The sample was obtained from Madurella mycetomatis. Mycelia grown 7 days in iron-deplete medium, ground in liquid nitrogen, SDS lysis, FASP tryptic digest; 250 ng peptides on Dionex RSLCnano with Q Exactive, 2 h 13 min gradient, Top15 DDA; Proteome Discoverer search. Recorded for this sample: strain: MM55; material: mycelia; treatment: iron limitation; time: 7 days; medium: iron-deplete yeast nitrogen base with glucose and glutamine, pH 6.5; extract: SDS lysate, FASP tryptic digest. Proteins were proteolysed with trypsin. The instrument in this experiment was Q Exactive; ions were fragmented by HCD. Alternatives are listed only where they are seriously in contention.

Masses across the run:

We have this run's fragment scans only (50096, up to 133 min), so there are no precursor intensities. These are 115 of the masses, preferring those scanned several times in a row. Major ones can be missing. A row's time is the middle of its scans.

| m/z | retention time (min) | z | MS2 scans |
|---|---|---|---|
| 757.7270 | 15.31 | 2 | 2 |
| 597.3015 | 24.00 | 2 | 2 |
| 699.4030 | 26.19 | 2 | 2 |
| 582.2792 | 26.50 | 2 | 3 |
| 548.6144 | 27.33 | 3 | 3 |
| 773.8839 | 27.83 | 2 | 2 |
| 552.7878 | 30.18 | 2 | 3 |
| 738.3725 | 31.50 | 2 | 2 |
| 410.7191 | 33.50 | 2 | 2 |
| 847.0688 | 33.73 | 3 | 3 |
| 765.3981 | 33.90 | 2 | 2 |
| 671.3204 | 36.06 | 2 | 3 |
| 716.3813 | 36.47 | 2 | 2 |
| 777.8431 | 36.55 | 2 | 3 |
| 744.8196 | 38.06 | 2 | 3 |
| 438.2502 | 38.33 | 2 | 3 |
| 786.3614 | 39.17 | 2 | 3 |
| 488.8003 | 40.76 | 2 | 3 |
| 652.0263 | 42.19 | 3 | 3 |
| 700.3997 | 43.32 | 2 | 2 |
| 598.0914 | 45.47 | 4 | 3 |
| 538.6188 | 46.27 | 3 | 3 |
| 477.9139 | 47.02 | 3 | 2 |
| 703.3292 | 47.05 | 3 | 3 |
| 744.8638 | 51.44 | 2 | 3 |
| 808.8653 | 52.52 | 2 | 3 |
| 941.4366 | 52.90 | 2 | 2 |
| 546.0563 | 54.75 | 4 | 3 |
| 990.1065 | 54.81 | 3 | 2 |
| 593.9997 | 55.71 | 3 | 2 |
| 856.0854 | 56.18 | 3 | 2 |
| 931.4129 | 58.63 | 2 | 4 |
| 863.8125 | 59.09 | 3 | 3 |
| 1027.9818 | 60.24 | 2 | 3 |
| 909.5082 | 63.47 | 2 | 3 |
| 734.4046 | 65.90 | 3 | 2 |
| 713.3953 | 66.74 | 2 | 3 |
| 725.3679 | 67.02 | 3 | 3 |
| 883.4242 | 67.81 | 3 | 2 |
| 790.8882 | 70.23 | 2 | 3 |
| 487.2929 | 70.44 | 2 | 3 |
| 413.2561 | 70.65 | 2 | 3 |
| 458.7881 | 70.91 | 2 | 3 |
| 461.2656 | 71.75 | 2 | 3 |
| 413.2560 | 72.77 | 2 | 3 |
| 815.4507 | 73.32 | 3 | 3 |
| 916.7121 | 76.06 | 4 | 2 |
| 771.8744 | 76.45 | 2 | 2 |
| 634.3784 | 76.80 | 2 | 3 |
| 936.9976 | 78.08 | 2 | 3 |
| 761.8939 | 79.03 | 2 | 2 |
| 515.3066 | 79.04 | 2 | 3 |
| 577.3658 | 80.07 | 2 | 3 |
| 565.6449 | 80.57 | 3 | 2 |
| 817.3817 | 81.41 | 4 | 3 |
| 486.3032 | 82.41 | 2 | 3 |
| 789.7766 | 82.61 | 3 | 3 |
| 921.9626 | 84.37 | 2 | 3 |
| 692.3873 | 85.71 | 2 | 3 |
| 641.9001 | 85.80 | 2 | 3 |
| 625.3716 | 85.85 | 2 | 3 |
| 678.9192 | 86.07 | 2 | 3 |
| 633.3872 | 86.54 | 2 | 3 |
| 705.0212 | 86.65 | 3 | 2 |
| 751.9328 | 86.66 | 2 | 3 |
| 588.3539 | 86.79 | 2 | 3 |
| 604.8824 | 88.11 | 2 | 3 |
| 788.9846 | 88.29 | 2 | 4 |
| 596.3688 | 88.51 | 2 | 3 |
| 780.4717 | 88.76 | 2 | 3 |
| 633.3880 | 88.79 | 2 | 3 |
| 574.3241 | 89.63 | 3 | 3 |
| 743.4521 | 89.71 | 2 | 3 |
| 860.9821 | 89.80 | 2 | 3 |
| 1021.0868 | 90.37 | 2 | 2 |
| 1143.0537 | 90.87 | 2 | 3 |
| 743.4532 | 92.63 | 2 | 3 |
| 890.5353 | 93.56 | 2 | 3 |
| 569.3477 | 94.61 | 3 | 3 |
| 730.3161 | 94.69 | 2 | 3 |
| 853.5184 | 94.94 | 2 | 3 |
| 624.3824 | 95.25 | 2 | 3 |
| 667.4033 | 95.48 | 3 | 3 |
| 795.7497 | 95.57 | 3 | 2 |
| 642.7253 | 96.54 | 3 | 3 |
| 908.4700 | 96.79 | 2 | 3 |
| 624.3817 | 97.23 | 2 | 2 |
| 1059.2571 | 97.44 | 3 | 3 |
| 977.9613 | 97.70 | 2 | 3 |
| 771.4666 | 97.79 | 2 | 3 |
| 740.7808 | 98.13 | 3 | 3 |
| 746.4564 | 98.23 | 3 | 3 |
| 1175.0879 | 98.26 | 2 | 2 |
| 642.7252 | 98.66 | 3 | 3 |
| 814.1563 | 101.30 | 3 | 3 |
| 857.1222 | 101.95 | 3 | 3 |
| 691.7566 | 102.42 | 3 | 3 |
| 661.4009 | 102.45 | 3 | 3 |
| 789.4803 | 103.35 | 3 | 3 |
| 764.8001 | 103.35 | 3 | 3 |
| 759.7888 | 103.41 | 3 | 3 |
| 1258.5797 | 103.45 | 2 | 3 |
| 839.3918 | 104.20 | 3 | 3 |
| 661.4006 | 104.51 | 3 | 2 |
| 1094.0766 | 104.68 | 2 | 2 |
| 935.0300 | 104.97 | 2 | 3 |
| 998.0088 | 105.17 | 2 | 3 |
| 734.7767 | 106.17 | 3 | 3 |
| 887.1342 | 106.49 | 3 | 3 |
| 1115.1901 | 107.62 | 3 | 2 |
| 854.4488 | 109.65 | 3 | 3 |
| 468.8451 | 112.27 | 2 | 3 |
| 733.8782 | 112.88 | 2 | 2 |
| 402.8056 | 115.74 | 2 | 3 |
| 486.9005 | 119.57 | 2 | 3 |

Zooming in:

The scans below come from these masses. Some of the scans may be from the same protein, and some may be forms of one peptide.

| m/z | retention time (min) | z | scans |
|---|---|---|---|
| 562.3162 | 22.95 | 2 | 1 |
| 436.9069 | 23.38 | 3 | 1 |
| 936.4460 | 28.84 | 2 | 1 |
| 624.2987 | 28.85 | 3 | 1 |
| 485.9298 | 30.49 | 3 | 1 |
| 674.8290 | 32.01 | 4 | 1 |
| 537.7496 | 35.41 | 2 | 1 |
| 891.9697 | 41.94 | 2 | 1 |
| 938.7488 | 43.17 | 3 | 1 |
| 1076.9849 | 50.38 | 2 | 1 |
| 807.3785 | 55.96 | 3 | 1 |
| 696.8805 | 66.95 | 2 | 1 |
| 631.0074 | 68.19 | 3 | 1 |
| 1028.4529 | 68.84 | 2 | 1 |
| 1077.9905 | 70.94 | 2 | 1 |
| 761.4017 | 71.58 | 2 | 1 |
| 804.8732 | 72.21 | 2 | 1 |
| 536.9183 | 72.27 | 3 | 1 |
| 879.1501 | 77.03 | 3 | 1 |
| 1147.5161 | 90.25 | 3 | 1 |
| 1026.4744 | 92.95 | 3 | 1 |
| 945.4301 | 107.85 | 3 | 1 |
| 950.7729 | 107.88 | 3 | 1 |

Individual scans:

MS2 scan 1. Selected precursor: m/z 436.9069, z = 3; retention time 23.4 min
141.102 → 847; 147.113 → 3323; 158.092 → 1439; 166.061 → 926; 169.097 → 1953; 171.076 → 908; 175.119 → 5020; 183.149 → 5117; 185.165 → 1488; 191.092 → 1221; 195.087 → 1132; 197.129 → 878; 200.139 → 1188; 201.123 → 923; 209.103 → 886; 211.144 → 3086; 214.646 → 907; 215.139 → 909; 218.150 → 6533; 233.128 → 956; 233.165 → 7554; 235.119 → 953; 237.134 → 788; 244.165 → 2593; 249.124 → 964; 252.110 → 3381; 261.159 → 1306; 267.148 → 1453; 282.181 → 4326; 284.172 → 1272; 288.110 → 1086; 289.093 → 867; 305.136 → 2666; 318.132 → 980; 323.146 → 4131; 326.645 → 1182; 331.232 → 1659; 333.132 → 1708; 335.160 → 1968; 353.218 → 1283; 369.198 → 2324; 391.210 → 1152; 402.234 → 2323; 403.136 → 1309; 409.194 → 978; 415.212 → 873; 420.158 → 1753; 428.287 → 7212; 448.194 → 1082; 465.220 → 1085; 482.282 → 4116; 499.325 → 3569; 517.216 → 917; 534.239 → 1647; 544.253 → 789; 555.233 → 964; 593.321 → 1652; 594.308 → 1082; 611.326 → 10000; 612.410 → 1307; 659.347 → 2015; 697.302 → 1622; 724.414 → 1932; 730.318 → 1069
Proposed peptides:
1. NAHNPYIAPIAK 0.99
Source protein: NADPH--cytochrome P450 reductase (cprA, A0A175W4I6)
Assignments:
ion	m/z
y(4)	428.287
y(2)	218.150
int. IAP	282.181
b(3)	323.146
y(5)	499.325
y(1)	147.113
b(3)-H2O	305.136
b(4)-NH3	420.158
y(3)	331.232
b(5)	534.239
b(6)	697.302
a(2)	158.092
y(6)	612.410
int. APIA	353.218
y(2)-H2O	200.139
y(2)-NH3	201.123
b(5)-NH3	517.216
y(4)^2	214.646

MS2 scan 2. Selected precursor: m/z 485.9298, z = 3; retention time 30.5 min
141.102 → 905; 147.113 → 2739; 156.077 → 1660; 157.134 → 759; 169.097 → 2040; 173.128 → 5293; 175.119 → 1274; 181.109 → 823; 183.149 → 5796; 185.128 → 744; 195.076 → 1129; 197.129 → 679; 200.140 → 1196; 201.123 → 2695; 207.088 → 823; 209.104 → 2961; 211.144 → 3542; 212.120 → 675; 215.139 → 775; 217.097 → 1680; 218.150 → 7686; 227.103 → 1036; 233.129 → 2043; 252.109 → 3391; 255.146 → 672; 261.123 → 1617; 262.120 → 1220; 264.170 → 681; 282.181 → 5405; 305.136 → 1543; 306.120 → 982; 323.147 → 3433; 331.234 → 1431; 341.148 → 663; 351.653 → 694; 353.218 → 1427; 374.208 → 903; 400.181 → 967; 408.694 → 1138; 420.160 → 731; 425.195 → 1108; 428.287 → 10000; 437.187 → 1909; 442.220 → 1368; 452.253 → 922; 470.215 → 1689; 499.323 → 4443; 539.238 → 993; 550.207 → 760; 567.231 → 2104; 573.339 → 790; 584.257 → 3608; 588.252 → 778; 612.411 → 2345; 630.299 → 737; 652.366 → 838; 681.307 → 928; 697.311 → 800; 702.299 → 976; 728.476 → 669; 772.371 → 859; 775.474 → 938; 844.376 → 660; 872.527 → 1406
Against scan 1, this peptide measures about 147.07 Da heavier. The peaks in common include that scan's y(1), y(2), y(3), y(4), y(5) and y(6). Shifted by that mass: that scan's b(3) to 470.215 (b(4) here), b(5) to 681.307 (b(6) here), b(6) to 844.376 (b(7) here).
Proposed peptides:
1. FNAHNPYIAPIAK 0.99
Source protein: NADPH--cytochrome P450 reductase (cprA, A0A175W4I6)
Assignments:
ion	m/z
y(4)	428.287
y(2)	218.150
int. IAP	282.181
y(5)	499.323
b(5)	584.257
int. NAH	323.147
y(1)	147.113
y(2)-NH3	201.123
y(6)	612.411
b(5)-NH3	567.231
int. NAHN	437.187
b(4)	470.215
y(3)	331.234
int. APIA	353.218
y(8)	872.527
a(4)	442.220
b(2)	262.120
y(2)-H2O	200.140
y(7)	775.474
b(6)	681.307
int. PYI	374.208
b(7)	844.376

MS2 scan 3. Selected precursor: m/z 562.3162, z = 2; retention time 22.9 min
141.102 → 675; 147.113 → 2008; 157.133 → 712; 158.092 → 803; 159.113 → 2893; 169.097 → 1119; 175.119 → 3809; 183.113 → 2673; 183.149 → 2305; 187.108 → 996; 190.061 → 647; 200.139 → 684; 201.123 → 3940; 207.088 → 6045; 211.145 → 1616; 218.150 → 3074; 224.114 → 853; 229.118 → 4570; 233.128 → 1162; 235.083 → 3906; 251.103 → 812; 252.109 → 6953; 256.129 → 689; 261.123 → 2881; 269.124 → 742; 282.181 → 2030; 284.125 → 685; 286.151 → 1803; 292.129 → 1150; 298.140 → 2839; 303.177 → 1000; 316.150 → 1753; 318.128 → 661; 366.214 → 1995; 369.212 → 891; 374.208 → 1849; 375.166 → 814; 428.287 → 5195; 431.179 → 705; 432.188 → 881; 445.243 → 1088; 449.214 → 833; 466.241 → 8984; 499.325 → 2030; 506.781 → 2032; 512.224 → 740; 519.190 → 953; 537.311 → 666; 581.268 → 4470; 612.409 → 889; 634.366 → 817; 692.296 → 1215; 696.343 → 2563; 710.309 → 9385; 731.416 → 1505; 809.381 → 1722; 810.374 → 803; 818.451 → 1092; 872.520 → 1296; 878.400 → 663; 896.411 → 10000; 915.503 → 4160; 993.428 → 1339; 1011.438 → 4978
Compared with scan 1, the neutral mass is about 185.08 Da lighter. Recurring here: that scan's y(1), y(2), y(4), y(5) and y(6). Moved by the same mass: scan 1's b(6) to 512.224 (b(4) here).
Proposed peptides:
1. HNPYIAPIAK 0.99
Source protein: NADPH--cytochrome P450 reductase (cprA, A0A175W4I6)
Assignments:
ion	m/z
b(2)	252.109
y(4)	428.287
y(2)-NH3	201.123
b(2)-NH3	235.083
y(2)	218.150
b(6)	696.343
int. IAP	282.181
y(5)	499.325
y(1)	147.113
int. PYI	374.208
y(8)	872.520
int. PYIA	445.243
y(6)	612.409
a(2)	224.114
int. NPY	375.166
b(4)	512.224
y(2)-H2O	200.139

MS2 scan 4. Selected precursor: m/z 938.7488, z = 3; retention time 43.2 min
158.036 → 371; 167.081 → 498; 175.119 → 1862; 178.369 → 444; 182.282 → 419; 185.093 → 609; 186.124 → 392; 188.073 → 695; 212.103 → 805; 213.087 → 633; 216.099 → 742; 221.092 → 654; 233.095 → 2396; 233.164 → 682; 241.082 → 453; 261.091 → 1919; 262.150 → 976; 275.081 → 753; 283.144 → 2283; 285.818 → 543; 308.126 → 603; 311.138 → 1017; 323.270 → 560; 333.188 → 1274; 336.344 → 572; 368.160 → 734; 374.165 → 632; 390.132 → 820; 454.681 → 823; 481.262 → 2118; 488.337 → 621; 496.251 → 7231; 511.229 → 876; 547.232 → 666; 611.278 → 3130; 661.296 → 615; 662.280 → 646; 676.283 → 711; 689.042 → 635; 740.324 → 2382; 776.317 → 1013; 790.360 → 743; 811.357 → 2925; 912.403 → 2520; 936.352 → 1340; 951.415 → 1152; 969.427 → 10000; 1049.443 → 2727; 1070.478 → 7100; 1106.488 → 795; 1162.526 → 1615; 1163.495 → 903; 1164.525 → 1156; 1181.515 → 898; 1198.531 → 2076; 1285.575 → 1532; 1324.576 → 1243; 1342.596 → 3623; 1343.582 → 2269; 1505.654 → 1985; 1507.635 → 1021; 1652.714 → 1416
Proposed peptides:
1. MEESGKNC(cam)IIFYGSQTGTAEDYASR 0.99
Source protein: NADPH--cytochrome P450 reductase (cprA, A0A175W4I6)
Assignments:
ion	m/z
y(9)	969.427
y(4)	496.251
y(10)	1070.478
y(13)	1342.596
y(5)	611.278
y(7)	811.357
b(9)	1049.443
y(8)	912.403
a(2)	233.095
y(6)	740.324
int. FY-CO	283.144
y(11)	1198.531
y(14)	1505.654
b(2)	261.091
y(1)	175.119
b(10)	1162.526
y(12)	1285.575
y(15)	1652.714
b(8)	936.352
y(3)	333.188
y(13)-H2O	1324.576
y(9)-H2O	951.415
int. FY	311.138
b(7)	776.317
y(2)	262.150
y(11)-NH3	1181.515
b(3)	390.132
int. NC(cam)	275.081
int. SQ	216.099
int. FYG	368.160
int. YG	221.092
b(6)	662.280
int. GSQT	374.165
int. YGS	308.126
int. GK	186.124

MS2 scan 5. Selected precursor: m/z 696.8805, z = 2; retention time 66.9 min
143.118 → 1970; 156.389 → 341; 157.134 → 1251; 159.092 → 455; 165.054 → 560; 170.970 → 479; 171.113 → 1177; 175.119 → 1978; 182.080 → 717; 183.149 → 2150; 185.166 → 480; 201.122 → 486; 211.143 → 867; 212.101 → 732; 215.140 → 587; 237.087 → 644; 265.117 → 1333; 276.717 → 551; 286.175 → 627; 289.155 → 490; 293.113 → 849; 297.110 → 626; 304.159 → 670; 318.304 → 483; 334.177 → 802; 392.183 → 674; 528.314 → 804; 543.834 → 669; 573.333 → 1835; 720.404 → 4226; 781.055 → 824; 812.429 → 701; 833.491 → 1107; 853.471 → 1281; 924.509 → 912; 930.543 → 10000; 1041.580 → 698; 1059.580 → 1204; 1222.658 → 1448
Proposed peptides:
1. AVYEPIFGIVER 0.99
Source protein: NADPH--cytochrome P450 reductase (cprA, A0A175W4I6)
Assignments:
ion	m/z
y(8)	930.543
y(6)	720.404
int. PI-CO	183.149
y(1)	175.119
a(2)	143.118
y(5)	573.333
y(10)	1222.658
int. YE-CO	265.117
y(9)	1059.580
b(2)	171.113
y(7)	833.491
int. PI	211.143
int. YE	293.113
int. PIFGI	528.314
b(3)	334.177
y(9)-H2O	1041.580
int. VYE	392.183
y(2)	304.159

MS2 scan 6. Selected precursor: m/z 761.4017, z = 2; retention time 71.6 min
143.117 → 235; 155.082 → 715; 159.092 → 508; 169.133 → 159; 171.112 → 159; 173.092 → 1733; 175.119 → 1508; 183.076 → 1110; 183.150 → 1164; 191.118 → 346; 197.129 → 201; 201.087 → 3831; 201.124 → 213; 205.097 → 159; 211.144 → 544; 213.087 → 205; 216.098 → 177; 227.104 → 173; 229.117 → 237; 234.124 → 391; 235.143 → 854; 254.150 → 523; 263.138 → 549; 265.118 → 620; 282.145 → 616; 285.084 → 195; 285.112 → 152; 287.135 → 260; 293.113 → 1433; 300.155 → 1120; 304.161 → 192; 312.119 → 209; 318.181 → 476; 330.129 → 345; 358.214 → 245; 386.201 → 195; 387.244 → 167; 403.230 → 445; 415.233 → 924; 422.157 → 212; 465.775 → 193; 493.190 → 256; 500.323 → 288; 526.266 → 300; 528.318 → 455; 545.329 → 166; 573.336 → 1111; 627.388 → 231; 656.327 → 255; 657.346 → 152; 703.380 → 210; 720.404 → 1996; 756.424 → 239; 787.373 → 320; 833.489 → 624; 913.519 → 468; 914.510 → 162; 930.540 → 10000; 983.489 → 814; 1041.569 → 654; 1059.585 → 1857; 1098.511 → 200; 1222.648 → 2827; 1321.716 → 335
Against scan 5, this peptide measures about 129.04 Da heavier. The peaks in common include scan 5's y(1), y(2), y(5), y(6), y(7), y(8), y(9) and y(10). Moved by the same mass: that scan's b(2) to 300.155 (b(3) here).
Proposed peptides:
1. EAVYEPIFGIVER 0.99
Source protein: NADPH--cytochrome P450 reductase (cprA, A0A175W4I6)
Assignments:
ion	m/z
y(8)	930.540
b(2)	201.087
y(10)	1222.648
y(6)	720.404
y(9)	1059.585
a(2)	173.092
y(1)	175.119
int. YE	293.113
int. PI-CO	183.150
b(3)	300.155
y(5)	573.336
b(2)-H2O	183.076
int. PIFG	415.233
int. VY-CO	235.143
y(9)-H2O	1041.569
y(7)	833.489
int. YE-CO	265.118
b(3)-H2O	282.145
int. VY	263.138
int. PI	211.144
int. IFG	318.181
y(8)-NH3	913.519
int. PIFGI	528.318
y(3)	403.230
y(11)	1321.716
y(2)-NH3	287.135
int. PIF	358.214
int. VE	229.117
int. AV-CO	143.117
int. PIFGIV	627.388
int. VE-CO	201.124
y(6)-NH3	703.380
y(3)-NH3	386.201
y(8)^2	465.775
y(2)	304.161
int. EP	227.104
int. FG	205.097
int. AV	171.112

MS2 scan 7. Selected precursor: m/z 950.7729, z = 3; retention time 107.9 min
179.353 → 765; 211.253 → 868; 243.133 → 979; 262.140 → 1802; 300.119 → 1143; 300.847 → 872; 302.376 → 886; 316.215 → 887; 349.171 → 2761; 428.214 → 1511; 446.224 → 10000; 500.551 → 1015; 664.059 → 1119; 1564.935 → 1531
Proposed peptides:
1. FGLETM(ox)VADLEDYDFDNLDAIPSDK picked at isotope +1 0.55
2. anything else 0.45
Source protein: NADPH--cytochrome P450 reductase (cprA, A0A175W4I6), if the peptide is right
Assignments:
ion	m/z
y(4)	446.224
y(3)	349.171
y(2)	262.140
y(4)-H2O	428.214
int. PSD	300.119
int. LE	243.133

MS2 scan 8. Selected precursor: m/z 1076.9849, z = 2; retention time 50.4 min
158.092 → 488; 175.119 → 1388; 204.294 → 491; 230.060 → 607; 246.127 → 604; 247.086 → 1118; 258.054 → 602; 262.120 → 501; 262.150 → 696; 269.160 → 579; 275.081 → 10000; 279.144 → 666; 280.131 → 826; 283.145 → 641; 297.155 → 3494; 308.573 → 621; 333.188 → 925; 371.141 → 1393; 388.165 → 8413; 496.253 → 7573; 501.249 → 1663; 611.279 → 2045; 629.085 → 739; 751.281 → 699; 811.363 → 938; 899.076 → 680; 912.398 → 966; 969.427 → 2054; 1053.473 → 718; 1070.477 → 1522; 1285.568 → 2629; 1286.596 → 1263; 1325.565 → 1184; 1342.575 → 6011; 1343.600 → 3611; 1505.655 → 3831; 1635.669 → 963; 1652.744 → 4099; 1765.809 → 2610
Against scan 4, this peptide measures about 661.27 Da lighter. Recurring here: scan 4's y(5), y(7), y(8), y(9), y(10), y(12), y(13) and y(14). Moved by the same mass: that scan's b(8) to 275.081 (b(2) here), b(9) to 388.165 (b(3) here), b(10) to 501.249 (b(4) here).
Proposed peptides:
1. NC(cam)IIFYGSQTGTAEDYASR 0.99
Source protein: NADPH--cytochrome P450 reductase (cprA, A0A175W4I6)
Assignments:
ion	m/z
b(2)	275.081
b(3)	388.165
y(4)	496.253
y(13)	1342.575
y(14)	1505.655
y(12)	1285.568
y(16)	1765.809
y(9)	969.427
y(5)	611.279
b(4)	501.249
y(10)	1070.477
b(3)-NH3	371.141
y(1)	175.119
a(2)	247.086
y(8)	912.398
y(7)	811.363
y(3)	333.188
y(2)	262.150
b(2)-NH3	258.054
y(1)-NH3	158.092

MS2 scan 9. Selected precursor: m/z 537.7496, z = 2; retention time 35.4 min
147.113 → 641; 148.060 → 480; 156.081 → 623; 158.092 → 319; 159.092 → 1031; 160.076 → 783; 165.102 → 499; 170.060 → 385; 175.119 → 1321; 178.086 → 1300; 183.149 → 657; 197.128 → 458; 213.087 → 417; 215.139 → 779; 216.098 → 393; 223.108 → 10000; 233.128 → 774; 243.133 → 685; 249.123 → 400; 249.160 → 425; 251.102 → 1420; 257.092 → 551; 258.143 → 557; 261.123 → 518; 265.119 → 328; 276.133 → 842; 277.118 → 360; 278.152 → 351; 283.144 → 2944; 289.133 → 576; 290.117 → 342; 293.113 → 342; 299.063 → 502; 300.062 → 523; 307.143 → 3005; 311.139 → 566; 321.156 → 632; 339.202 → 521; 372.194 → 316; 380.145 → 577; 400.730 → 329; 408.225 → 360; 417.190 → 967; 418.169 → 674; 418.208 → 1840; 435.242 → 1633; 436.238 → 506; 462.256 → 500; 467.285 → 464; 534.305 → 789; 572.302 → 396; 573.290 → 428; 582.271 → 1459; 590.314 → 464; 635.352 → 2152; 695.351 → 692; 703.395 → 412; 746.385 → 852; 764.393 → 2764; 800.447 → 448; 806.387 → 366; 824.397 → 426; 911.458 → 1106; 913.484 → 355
Proposed peptides:
1. SYELFQC(cam)K 0.99
Source protein: NADPH--cytochrome P450 reductase (cprA, A0A175W4I6)
Assignments:
ion	m/z
a(2)	223.108
y(2)	307.143
y(4)	582.271
b(2)	251.102
y(3)-H2O	417.190
y(5)	695.351
y(1)	147.113
b(3)	380.145
y(2)-H2O	289.133
y(6)	824.397
y(6)-H2O	806.387
y(2)-NH3	290.117
Likely interfering peptide: YFETVPYR (2+), giving y(1) 175.119, b(2) 311.139, y(4) 534.305, y(5) 635.352, y(6) 764.393, y(7) 911.458

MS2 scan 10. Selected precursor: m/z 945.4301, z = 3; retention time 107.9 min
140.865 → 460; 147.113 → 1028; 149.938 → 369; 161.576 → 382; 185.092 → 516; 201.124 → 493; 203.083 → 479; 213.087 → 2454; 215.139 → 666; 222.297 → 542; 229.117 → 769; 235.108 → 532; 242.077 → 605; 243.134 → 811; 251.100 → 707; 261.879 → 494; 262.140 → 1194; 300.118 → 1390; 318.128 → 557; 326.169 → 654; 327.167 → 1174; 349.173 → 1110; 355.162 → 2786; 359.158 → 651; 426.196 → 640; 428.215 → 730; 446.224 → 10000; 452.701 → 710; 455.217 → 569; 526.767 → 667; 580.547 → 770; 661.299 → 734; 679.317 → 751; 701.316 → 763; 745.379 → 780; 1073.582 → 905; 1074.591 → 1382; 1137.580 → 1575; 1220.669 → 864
Proposed peptides:
1. FGLETMVADLEDYDFDNLDAIPSDK picked at isotope +1 0.90
Source protein: NADPH--cytochrome P450 reductase (cprA, A0A175W4I6)
Assignments:
ion	m/z
y(4)	446.224
int. PSD	300.118
y(2)	262.140
y(3)	349.173
y(1)	147.113
y(7)	745.379
b(6)	679.317
b(6)-H2O	661.299
y(4)-H2O	428.215

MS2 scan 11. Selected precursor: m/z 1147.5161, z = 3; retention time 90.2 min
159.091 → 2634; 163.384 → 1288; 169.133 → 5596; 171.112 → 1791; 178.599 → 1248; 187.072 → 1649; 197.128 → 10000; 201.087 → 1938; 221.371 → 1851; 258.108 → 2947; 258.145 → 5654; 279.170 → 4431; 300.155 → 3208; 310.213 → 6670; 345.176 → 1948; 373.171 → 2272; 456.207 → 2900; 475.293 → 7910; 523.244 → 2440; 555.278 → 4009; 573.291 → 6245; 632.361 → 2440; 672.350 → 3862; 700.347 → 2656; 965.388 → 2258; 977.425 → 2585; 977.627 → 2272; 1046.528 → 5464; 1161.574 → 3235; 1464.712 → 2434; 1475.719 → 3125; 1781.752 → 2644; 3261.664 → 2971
Proposed peptides:
1. IGEAGEGDDGAGTMEEDFLAWKDPMWTALAEK 0.60
2. anything else 0.40
Source protein: NADPH--cytochrome P450 reductase (cprA, A0A175W4I6), if the peptide is right
Assignments:
ion	m/z
y(2)-H2O	258.145
y(9)	1046.528
y(10)	1161.574
b(3)	300.155
y(12)	1475.719
int. GEA	258.108
int. PMWTAL	700.347
Imm-W	159.091
y(6)	632.361
b(2)	171.112

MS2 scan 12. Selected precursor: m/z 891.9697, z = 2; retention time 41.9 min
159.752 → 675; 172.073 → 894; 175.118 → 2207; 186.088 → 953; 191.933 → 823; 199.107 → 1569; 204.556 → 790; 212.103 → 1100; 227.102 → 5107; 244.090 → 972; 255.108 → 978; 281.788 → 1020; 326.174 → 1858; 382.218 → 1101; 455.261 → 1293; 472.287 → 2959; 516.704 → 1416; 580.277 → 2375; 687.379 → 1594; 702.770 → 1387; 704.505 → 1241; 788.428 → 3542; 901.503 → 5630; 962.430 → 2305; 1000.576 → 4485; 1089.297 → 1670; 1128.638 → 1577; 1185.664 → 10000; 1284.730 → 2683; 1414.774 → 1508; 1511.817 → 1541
Proposed peptides:
1. GNTPEVGQVLTTNPTVR 0.99
Source protein: Succinate-semialdehyde dehydrogenase (MMYC01_201785, A0A175WF97)
Assignments:
ion	m/z
y(11)	1185.664
y(8)	901.503
int. PE	227.102
y(9)	1000.576
y(7)	788.428
y(4)	472.287
y(12)	1284.730
b(6)-H2O	580.277
y(1)	175.118
int. PEV	326.174
y(6)	687.379
y(10)	1128.638
int. TP	199.107
y(4)-NH3	455.261
int. NP	212.103
b(3)-H2O	255.108
int. GQ	186.088
b(2)	172.073

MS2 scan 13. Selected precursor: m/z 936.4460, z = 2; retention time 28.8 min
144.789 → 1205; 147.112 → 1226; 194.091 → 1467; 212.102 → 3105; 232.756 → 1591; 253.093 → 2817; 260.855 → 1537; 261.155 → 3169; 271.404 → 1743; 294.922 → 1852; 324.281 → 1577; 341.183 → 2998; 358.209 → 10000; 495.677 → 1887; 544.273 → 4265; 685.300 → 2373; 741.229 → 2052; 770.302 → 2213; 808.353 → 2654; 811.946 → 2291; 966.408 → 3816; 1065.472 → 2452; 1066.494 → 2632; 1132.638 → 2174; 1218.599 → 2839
Proposed peptides:
1. EGLTHDSPEVYVGEPNK picked at isotope +1 0.90
Source protein: NADPH--cytochrome P450 reductase (cprA, A0A175W4I6)
Assignments:
ion	m/z
y(3)	358.209
y(5)	544.273
b(9)	966.408
y(2)	261.155
int. PN	212.102
y(3)-NH3	341.183
y(11)	1218.599
int. HD	253.093
b(10)	1065.472
y(1)	147.112

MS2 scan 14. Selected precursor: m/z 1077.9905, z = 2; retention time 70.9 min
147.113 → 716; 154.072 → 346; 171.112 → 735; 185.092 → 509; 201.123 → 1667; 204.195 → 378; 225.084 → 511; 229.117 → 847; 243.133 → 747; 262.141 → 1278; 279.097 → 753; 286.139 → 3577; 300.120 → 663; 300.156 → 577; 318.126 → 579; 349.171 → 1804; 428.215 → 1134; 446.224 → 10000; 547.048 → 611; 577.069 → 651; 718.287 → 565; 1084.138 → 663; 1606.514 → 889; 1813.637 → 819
Proposed peptides:
1. VADLEDYDFDNLDAIPSDK 0.90
Source protein: NADPH--cytochrome P450 reductase (cprA, A0A175W4I6)
Assignments:
ion	m/z
y(4)	446.224
b(3)	286.139
y(3)	349.171
int. DL-CO	201.123
y(2)	262.141
y(4)-H2O	428.215
int. DL	229.117
int. DY	279.097
int. LE	243.133
b(2)	171.112
y(1)	147.113
int. PSD	300.120
int. ADL	300.156
int. PS	185.092

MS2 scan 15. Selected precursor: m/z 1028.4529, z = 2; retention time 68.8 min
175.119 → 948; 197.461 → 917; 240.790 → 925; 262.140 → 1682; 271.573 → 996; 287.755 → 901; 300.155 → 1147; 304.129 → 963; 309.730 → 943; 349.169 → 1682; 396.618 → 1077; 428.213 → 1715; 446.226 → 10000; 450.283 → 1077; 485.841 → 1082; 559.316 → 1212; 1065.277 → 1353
Relative to scan 14, this peptide measures about 99.08 Da lighter. The peaks in common include scan 14's y(2), y(3) and y(4).
Proposed peptides:
1. ADLEDYDFDNLDAIPSDK 0.90
Source protein: NADPH--cytochrome P450 reductase (cprA, A0A175W4I6)
Assignments:
ion	m/z
y(4)	446.226
y(4)-H2O	428.213
y(2)	262.140
y(3)	349.169
y(5)	559.316
b(3)	300.155

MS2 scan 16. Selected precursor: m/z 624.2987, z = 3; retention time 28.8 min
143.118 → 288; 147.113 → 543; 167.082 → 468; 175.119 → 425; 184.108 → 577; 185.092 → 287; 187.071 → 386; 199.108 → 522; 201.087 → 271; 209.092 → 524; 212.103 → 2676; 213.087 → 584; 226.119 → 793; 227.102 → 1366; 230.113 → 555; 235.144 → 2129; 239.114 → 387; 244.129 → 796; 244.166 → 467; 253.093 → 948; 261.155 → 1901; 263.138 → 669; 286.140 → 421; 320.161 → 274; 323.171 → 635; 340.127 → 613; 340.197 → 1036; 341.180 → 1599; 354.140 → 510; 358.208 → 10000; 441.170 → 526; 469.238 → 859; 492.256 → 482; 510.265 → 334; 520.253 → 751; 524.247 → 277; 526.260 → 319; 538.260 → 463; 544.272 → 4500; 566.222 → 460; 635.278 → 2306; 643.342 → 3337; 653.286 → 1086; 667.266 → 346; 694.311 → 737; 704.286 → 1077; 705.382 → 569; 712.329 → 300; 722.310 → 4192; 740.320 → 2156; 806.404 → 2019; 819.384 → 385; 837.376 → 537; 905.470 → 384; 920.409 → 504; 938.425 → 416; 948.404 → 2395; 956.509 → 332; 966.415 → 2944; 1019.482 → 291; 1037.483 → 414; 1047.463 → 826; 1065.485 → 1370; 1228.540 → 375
Proposed peptides:
1. EGLTHDSPEVYVGEPNK 0.99
Source protein: NADPH--cytochrome P450 reductase (cprA, A0A175W4I6)
Assignments:
ion	m/z
y(3)	358.208
y(5)	544.272
b(7)-H2O	722.310
y(6)	643.342
b(9)	966.415
int. PN	212.103
b(9)-H2O	948.404
b(6)-H2O	635.278
b(7)	740.320
int. VY-CO	235.144
y(7)	806.404
y(2)	261.155
y(3)-NH3	341.180
b(10)	1065.485
int. PE	227.102
b(6)	653.286
y(3)-H2O	340.197
int. HD	253.093
y(4)-H2O	469.238
y(4)^2	244.129
b(5)-H2O	520.253
int. VY	263.138
int. HDS	340.127
int. PN-CO	184.108
y(1)	147.113
b(8)	837.376
int. THDS	441.170
int. PE-H2O	209.092
int. PE-CO	199.108
int. THD	354.140
int. SP-H2O	167.082
b(5)	538.260
int. VGE	286.140
a(9)	938.425
a(10)	1037.483
int. TH	239.114
b(2)	187.071
y(8)	905.470
b(11)	1228.540
a(5)	510.265
y(5)-H2O	526.260
a(7)	712.329
int. SP	185.092
int. YVG	320.161

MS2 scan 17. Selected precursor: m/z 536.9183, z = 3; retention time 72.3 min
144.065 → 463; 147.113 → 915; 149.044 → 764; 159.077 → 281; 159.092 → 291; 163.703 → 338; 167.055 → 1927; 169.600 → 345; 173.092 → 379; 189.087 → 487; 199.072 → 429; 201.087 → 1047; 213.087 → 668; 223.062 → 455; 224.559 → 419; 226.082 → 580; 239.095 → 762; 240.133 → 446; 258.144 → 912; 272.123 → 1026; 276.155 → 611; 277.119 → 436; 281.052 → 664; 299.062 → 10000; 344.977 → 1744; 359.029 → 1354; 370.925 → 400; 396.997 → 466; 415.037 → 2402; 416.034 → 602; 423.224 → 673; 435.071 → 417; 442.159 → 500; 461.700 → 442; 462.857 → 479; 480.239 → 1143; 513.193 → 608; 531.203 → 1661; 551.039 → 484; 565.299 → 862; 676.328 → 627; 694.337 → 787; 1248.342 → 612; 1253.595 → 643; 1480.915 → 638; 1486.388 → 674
Proposed peptides:
1. DTENAIEAAEAAFEK 0.90
Source protein: Succinate-semialdehyde dehydrogenase (MMYC01_201785, A0A175WF97)
Assignments:
ion	m/z
b(5)	531.203
int. EAA	272.123
y(1)	147.113
y(2)-H2O	258.144
y(5)	565.299
y(6)	694.337
y(3)	423.224
y(6)-H2O	676.328
y(2)	276.155
b(5)-H2O	513.193
b(4)-H2O	442.159
a(2)	189.087
b(2)-H2O	199.072

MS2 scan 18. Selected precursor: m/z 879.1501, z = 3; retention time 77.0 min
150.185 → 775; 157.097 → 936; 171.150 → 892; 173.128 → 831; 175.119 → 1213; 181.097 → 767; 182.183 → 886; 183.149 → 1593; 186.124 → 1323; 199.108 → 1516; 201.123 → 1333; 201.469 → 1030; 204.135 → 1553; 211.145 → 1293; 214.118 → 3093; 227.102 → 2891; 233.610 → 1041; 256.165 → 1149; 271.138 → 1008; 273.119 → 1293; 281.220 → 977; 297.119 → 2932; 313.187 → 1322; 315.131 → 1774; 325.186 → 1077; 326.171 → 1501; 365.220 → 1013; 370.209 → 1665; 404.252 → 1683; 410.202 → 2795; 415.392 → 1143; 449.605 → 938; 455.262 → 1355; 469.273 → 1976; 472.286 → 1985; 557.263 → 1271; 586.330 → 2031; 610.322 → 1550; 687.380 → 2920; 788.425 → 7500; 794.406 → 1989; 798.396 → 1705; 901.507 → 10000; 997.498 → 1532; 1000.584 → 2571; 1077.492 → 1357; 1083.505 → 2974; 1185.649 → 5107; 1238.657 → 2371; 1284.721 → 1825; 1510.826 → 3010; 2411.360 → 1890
Against scan 12, this peptide measures about 852.50 Da heavier. Recurring here: that scan's y(1), y(4), y(6), y(7), y(8), y(9), y(11) and y(12).
Proposed peptides:
1. GVVNVVTALGNTPEVGQVLTTNPTVR 0.99
Source protein: Succinate-semialdehyde dehydrogenase (MMYC01_201785, A0A175WF97)
Assignments:
ion	m/z
y(8)	901.507
y(7)	788.425
y(11)	1185.649
int. VN	214.118
y(14)	1510.826
y(6)	687.380
int. PE	227.102
y(9)	1000.584
y(5)	586.330
y(4)	472.286
b(5)	469.273
y(12)	1284.721
b(4)	370.209
int. PEVGQV	610.322
int. TP	199.108
int. PEV	326.171
y(4)-NH3	455.262
int. VT	201.123
int. VN-CO	186.124
int. VVN	313.187
int. GNT	273.119
y(1)	175.119
b(3)	256.165
b(2)	157.097
int. VT-CO	173.128
int. TP-H2O	181.097

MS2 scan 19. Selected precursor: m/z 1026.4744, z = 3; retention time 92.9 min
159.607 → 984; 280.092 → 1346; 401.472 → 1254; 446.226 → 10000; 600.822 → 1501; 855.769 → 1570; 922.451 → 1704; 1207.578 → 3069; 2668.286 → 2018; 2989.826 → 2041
Proposed peptides:
1. SRFGLETMVADLEDYDFDNLDAIPSDK picked at isotope +1 0.60
2. anything else 0.40
Source protein: NADPH--cytochrome P450 reductase (cprA, A0A175W4I6), if the peptide is right
Assignments:
ion	m/z
y(4)	446.226
b(11)	1207.578
b(8)	922.451

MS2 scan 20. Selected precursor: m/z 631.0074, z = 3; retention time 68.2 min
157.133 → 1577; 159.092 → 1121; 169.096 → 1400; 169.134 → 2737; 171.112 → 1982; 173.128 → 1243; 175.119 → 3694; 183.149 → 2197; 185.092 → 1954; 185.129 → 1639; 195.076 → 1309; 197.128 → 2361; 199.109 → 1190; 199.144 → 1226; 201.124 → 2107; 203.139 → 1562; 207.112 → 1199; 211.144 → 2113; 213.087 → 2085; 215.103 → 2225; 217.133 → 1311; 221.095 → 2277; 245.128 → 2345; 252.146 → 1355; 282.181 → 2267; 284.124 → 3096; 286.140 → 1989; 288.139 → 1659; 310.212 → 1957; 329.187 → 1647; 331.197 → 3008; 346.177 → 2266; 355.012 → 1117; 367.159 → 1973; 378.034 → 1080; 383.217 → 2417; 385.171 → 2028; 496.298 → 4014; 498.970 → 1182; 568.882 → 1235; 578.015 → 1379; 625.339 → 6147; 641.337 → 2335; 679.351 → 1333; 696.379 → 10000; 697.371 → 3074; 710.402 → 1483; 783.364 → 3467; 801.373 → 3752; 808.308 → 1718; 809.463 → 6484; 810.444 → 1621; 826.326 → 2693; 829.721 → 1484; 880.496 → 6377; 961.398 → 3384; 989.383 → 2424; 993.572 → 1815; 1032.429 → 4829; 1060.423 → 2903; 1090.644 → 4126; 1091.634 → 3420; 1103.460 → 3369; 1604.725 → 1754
Proposed peptides:
1. APGETPFTPLALAELAHR 0.99
Source protein: Succinate-semialdehyde dehydrogenase (MMYC01_201785, A0A175WF97)
Assignments:
ion	m/z
y(6)	696.379
y(7)	809.463
y(8)	880.496
y(5)	625.339
y(10)	1090.644
y(4)	496.298
b(8)	801.373
y(1)	175.119
b(8)-H2O	783.364
int. PGE	284.124
y(3)	383.217
int. PLA	282.181
int. TPF	346.177
int. PGET	385.171
y(9)	993.572
b(2)	169.096
y(6)-NH3	679.351

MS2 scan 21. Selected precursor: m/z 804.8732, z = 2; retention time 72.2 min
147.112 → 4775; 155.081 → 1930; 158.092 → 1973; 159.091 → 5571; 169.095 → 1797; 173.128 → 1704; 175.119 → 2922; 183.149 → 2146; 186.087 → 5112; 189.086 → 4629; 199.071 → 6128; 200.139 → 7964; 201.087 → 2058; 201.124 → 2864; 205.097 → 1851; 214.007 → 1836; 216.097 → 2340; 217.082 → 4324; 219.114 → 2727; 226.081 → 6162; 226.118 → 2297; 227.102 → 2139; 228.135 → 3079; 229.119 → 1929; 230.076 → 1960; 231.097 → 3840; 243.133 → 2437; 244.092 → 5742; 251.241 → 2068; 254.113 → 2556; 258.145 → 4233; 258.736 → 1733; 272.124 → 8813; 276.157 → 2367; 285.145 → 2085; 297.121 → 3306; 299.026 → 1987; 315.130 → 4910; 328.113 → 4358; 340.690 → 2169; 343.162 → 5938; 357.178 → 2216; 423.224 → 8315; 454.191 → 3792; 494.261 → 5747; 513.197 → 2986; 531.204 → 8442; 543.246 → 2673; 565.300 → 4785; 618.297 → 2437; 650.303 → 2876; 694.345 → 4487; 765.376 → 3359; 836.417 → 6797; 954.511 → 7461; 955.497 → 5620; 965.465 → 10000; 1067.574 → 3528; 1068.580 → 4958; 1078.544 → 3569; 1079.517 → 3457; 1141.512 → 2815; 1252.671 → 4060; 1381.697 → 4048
Same neutral mass as scan 17, at another charge and at about the same time. Shared peaks include that scan's b(5), y(1), y(2), y(3), y(5) and y(6).
Proposed peptides:
1. DTENAIEAAEAAFEK 0.99
Source protein: Succinate-semialdehyde dehydrogenase (MMYC01_201785, A0A175WF97)
Assignments:
ion	m/z
y(9)	965.465
int. EAA	272.124
b(5)	531.204
y(3)	423.224
y(8)	836.417
b(2)-H2O	199.071
int. AAEA	343.162
y(4)	494.261
int. ENA	315.130
y(5)	565.300
y(1)	147.112
a(2)	189.086
y(6)	694.345
b(3)-H2O	328.113
b(2)	217.082
y(2)-H2O	258.145
y(10)	1078.544
y(7)	765.376
int. ENA-H2O	297.121
b(5)-H2O	513.197
int. EAA-H2O	254.113
y(2)	276.157

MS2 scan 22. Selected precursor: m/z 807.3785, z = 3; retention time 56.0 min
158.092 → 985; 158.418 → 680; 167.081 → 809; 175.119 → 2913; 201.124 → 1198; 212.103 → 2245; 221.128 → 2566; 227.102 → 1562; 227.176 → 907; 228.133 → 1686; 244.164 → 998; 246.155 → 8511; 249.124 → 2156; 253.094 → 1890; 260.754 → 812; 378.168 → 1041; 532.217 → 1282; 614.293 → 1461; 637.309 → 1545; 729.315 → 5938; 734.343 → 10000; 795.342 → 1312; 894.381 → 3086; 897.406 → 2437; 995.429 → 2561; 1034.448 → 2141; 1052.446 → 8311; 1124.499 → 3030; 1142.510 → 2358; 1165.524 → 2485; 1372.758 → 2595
Proposed peptides:
1. TFEVHDPATGSLIGTC(cam)PEFDAR 0.99
Source protein: Succinate-semialdehyde dehydrogenase (MMYC01_201785, A0A175WF97)
Assignments:
ion	m/z
y(6)	734.343
y(2)	246.155
y(9)	1052.446
b(6)	729.315
y(7)	894.381
b(11)-H2O	1124.499
y(1)	175.119
a(2)	221.128
y(8)	995.429
y(10)	1165.524
b(8)	897.406
b(11)	1142.510
b(2)	249.124
y(9)-H2O	1034.448
int. HD	253.094
int. PE	227.102
b(5)	614.293
int. SL	201.124
b(3)	378.168
y(1)-NH3	158.092
int. LI	227.176

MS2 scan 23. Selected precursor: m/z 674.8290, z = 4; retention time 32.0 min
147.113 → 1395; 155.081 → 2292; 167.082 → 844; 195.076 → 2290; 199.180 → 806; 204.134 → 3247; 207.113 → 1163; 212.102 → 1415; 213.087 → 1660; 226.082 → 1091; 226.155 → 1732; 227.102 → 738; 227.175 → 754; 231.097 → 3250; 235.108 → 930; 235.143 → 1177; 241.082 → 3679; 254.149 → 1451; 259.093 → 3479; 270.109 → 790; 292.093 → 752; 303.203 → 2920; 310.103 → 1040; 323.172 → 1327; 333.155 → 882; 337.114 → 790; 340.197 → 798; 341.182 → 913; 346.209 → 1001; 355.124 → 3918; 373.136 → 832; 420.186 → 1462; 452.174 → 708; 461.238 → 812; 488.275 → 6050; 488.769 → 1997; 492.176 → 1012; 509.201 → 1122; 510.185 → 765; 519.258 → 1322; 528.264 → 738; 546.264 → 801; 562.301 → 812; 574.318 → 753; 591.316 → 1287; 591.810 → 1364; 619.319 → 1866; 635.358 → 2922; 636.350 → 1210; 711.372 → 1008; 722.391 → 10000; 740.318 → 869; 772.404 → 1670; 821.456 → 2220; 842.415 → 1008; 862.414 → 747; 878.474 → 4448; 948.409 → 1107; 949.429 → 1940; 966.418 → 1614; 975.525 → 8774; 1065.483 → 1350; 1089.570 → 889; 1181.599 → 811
Proposed peptides:
1. EGLTHDSPEVYVGEPNKMHLDGAAK picked at isotope +2 0.90
Source protein: NADPH--cytochrome P450 reductase (cprA, A0A175W4I6)
Assignments:
ion	m/z
b(9)	966.418
y(1)	147.113
b(10)	1065.483
y(11)^2	591.316
b(9)-H2O	948.409
y(8)	842.415
y(7)	711.372
y(4)	346.209
b(7)	740.318
y(5)	461.238
y(11)	1181.599
y(6)	574.318

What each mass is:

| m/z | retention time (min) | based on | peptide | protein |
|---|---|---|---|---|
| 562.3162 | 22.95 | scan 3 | HNPYIAPIAK | cprA |
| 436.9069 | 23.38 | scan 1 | NAHNPYIAPIAK | cprA |
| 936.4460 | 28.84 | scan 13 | EGLTHDSPEVYVGEPNK picked at isotope +1 | cprA |
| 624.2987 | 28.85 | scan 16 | EGLTHDSPEVYVGEPNK | cprA |
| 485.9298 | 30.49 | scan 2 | FNAHNPYIAPIAK | cprA |
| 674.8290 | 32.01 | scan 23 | EGLTHDSPEVYVGEPNKMHLDGAAK picked at isotope +2 | cprA |
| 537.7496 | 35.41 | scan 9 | SYELFQC(cam)K | cprA |
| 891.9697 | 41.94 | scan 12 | GNTPEVGQVLTTNPTVR | Succinate-semialdehyde dehydrogenase (A0A175WF97) |
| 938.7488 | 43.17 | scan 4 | MEESGKNC(cam)IIFYGSQTGTAEDYASR | cprA |
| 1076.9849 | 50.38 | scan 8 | NC(cam)IIFYGSQTGTAEDYASR | cprA |
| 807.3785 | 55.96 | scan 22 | TFEVHDPATGSLIGTC(cam)PEFDAR | Succinate-semialdehyde dehydrogenase (A0A175WF97) |
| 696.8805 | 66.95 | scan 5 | AVYEPIFGIVER | cprA |
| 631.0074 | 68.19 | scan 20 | APGETPFTPLALAELAHR | Succinate-semialdehyde dehydrogenase (A0A175WF97) |
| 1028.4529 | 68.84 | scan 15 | ADLEDYDFDNLDAIPSDK | cprA |
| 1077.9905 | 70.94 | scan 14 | VADLEDYDFDNLDAIPSDK | cprA |
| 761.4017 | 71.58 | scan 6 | EAVYEPIFGIVER | cprA |
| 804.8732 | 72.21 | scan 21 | DTENAIEAAEAAFEK | Succinate-semialdehyde dehydrogenase (A0A175WF97) |
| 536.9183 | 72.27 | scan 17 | DTENAIEAAEAAFEK | Succinate-semialdehyde dehydrogenase (A0A175WF97) |
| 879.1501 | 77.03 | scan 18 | GVVNVVTALGNTPEVGQVLTTNPTVR | Succinate-semialdehyde dehydrogenase (A0A175WF97) |
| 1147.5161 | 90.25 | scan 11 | IGEAGEGDDGAGTMEEDFLAWKDPMWTALAEK (uncertain) | cprA, if the peptide is right |
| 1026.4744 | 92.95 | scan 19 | SRFGLETMVADLEDYDFDNLDAIPSDK picked at isotope +1 (uncertain) | cprA, if the peptide is right |
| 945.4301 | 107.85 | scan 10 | FGLETMVADLEDYDFDNLDAIPSDK picked at isotope +1 | cprA |
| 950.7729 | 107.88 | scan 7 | FGLETM(ox)VADLEDYDFDNLDAIPSDK picked at isotope +1 (uncertain) | cprA, if the peptide is right |

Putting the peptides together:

- Scans 1, 2, 3, 4, 5, 6, 8, 9, 10, 13, 14, 15, 16 and 23: 13 peptides of NADPH--cytochrome P450 reductase (cprA, A0A175W4I6). These scans cover residues 58-82, 91-115, 230-267 and 270-290 of its 692 residues. Scans 7, 11 and 19 may belong here too.
- Scans 12, 17, 18, 20, 21 and 22: 5 peptides of Succinate-semialdehyde dehydrogenase (MMYC01_201785, A0A175WF97). These scans cover residues 68-104, 222-239 and 245-270 of its 533 residues.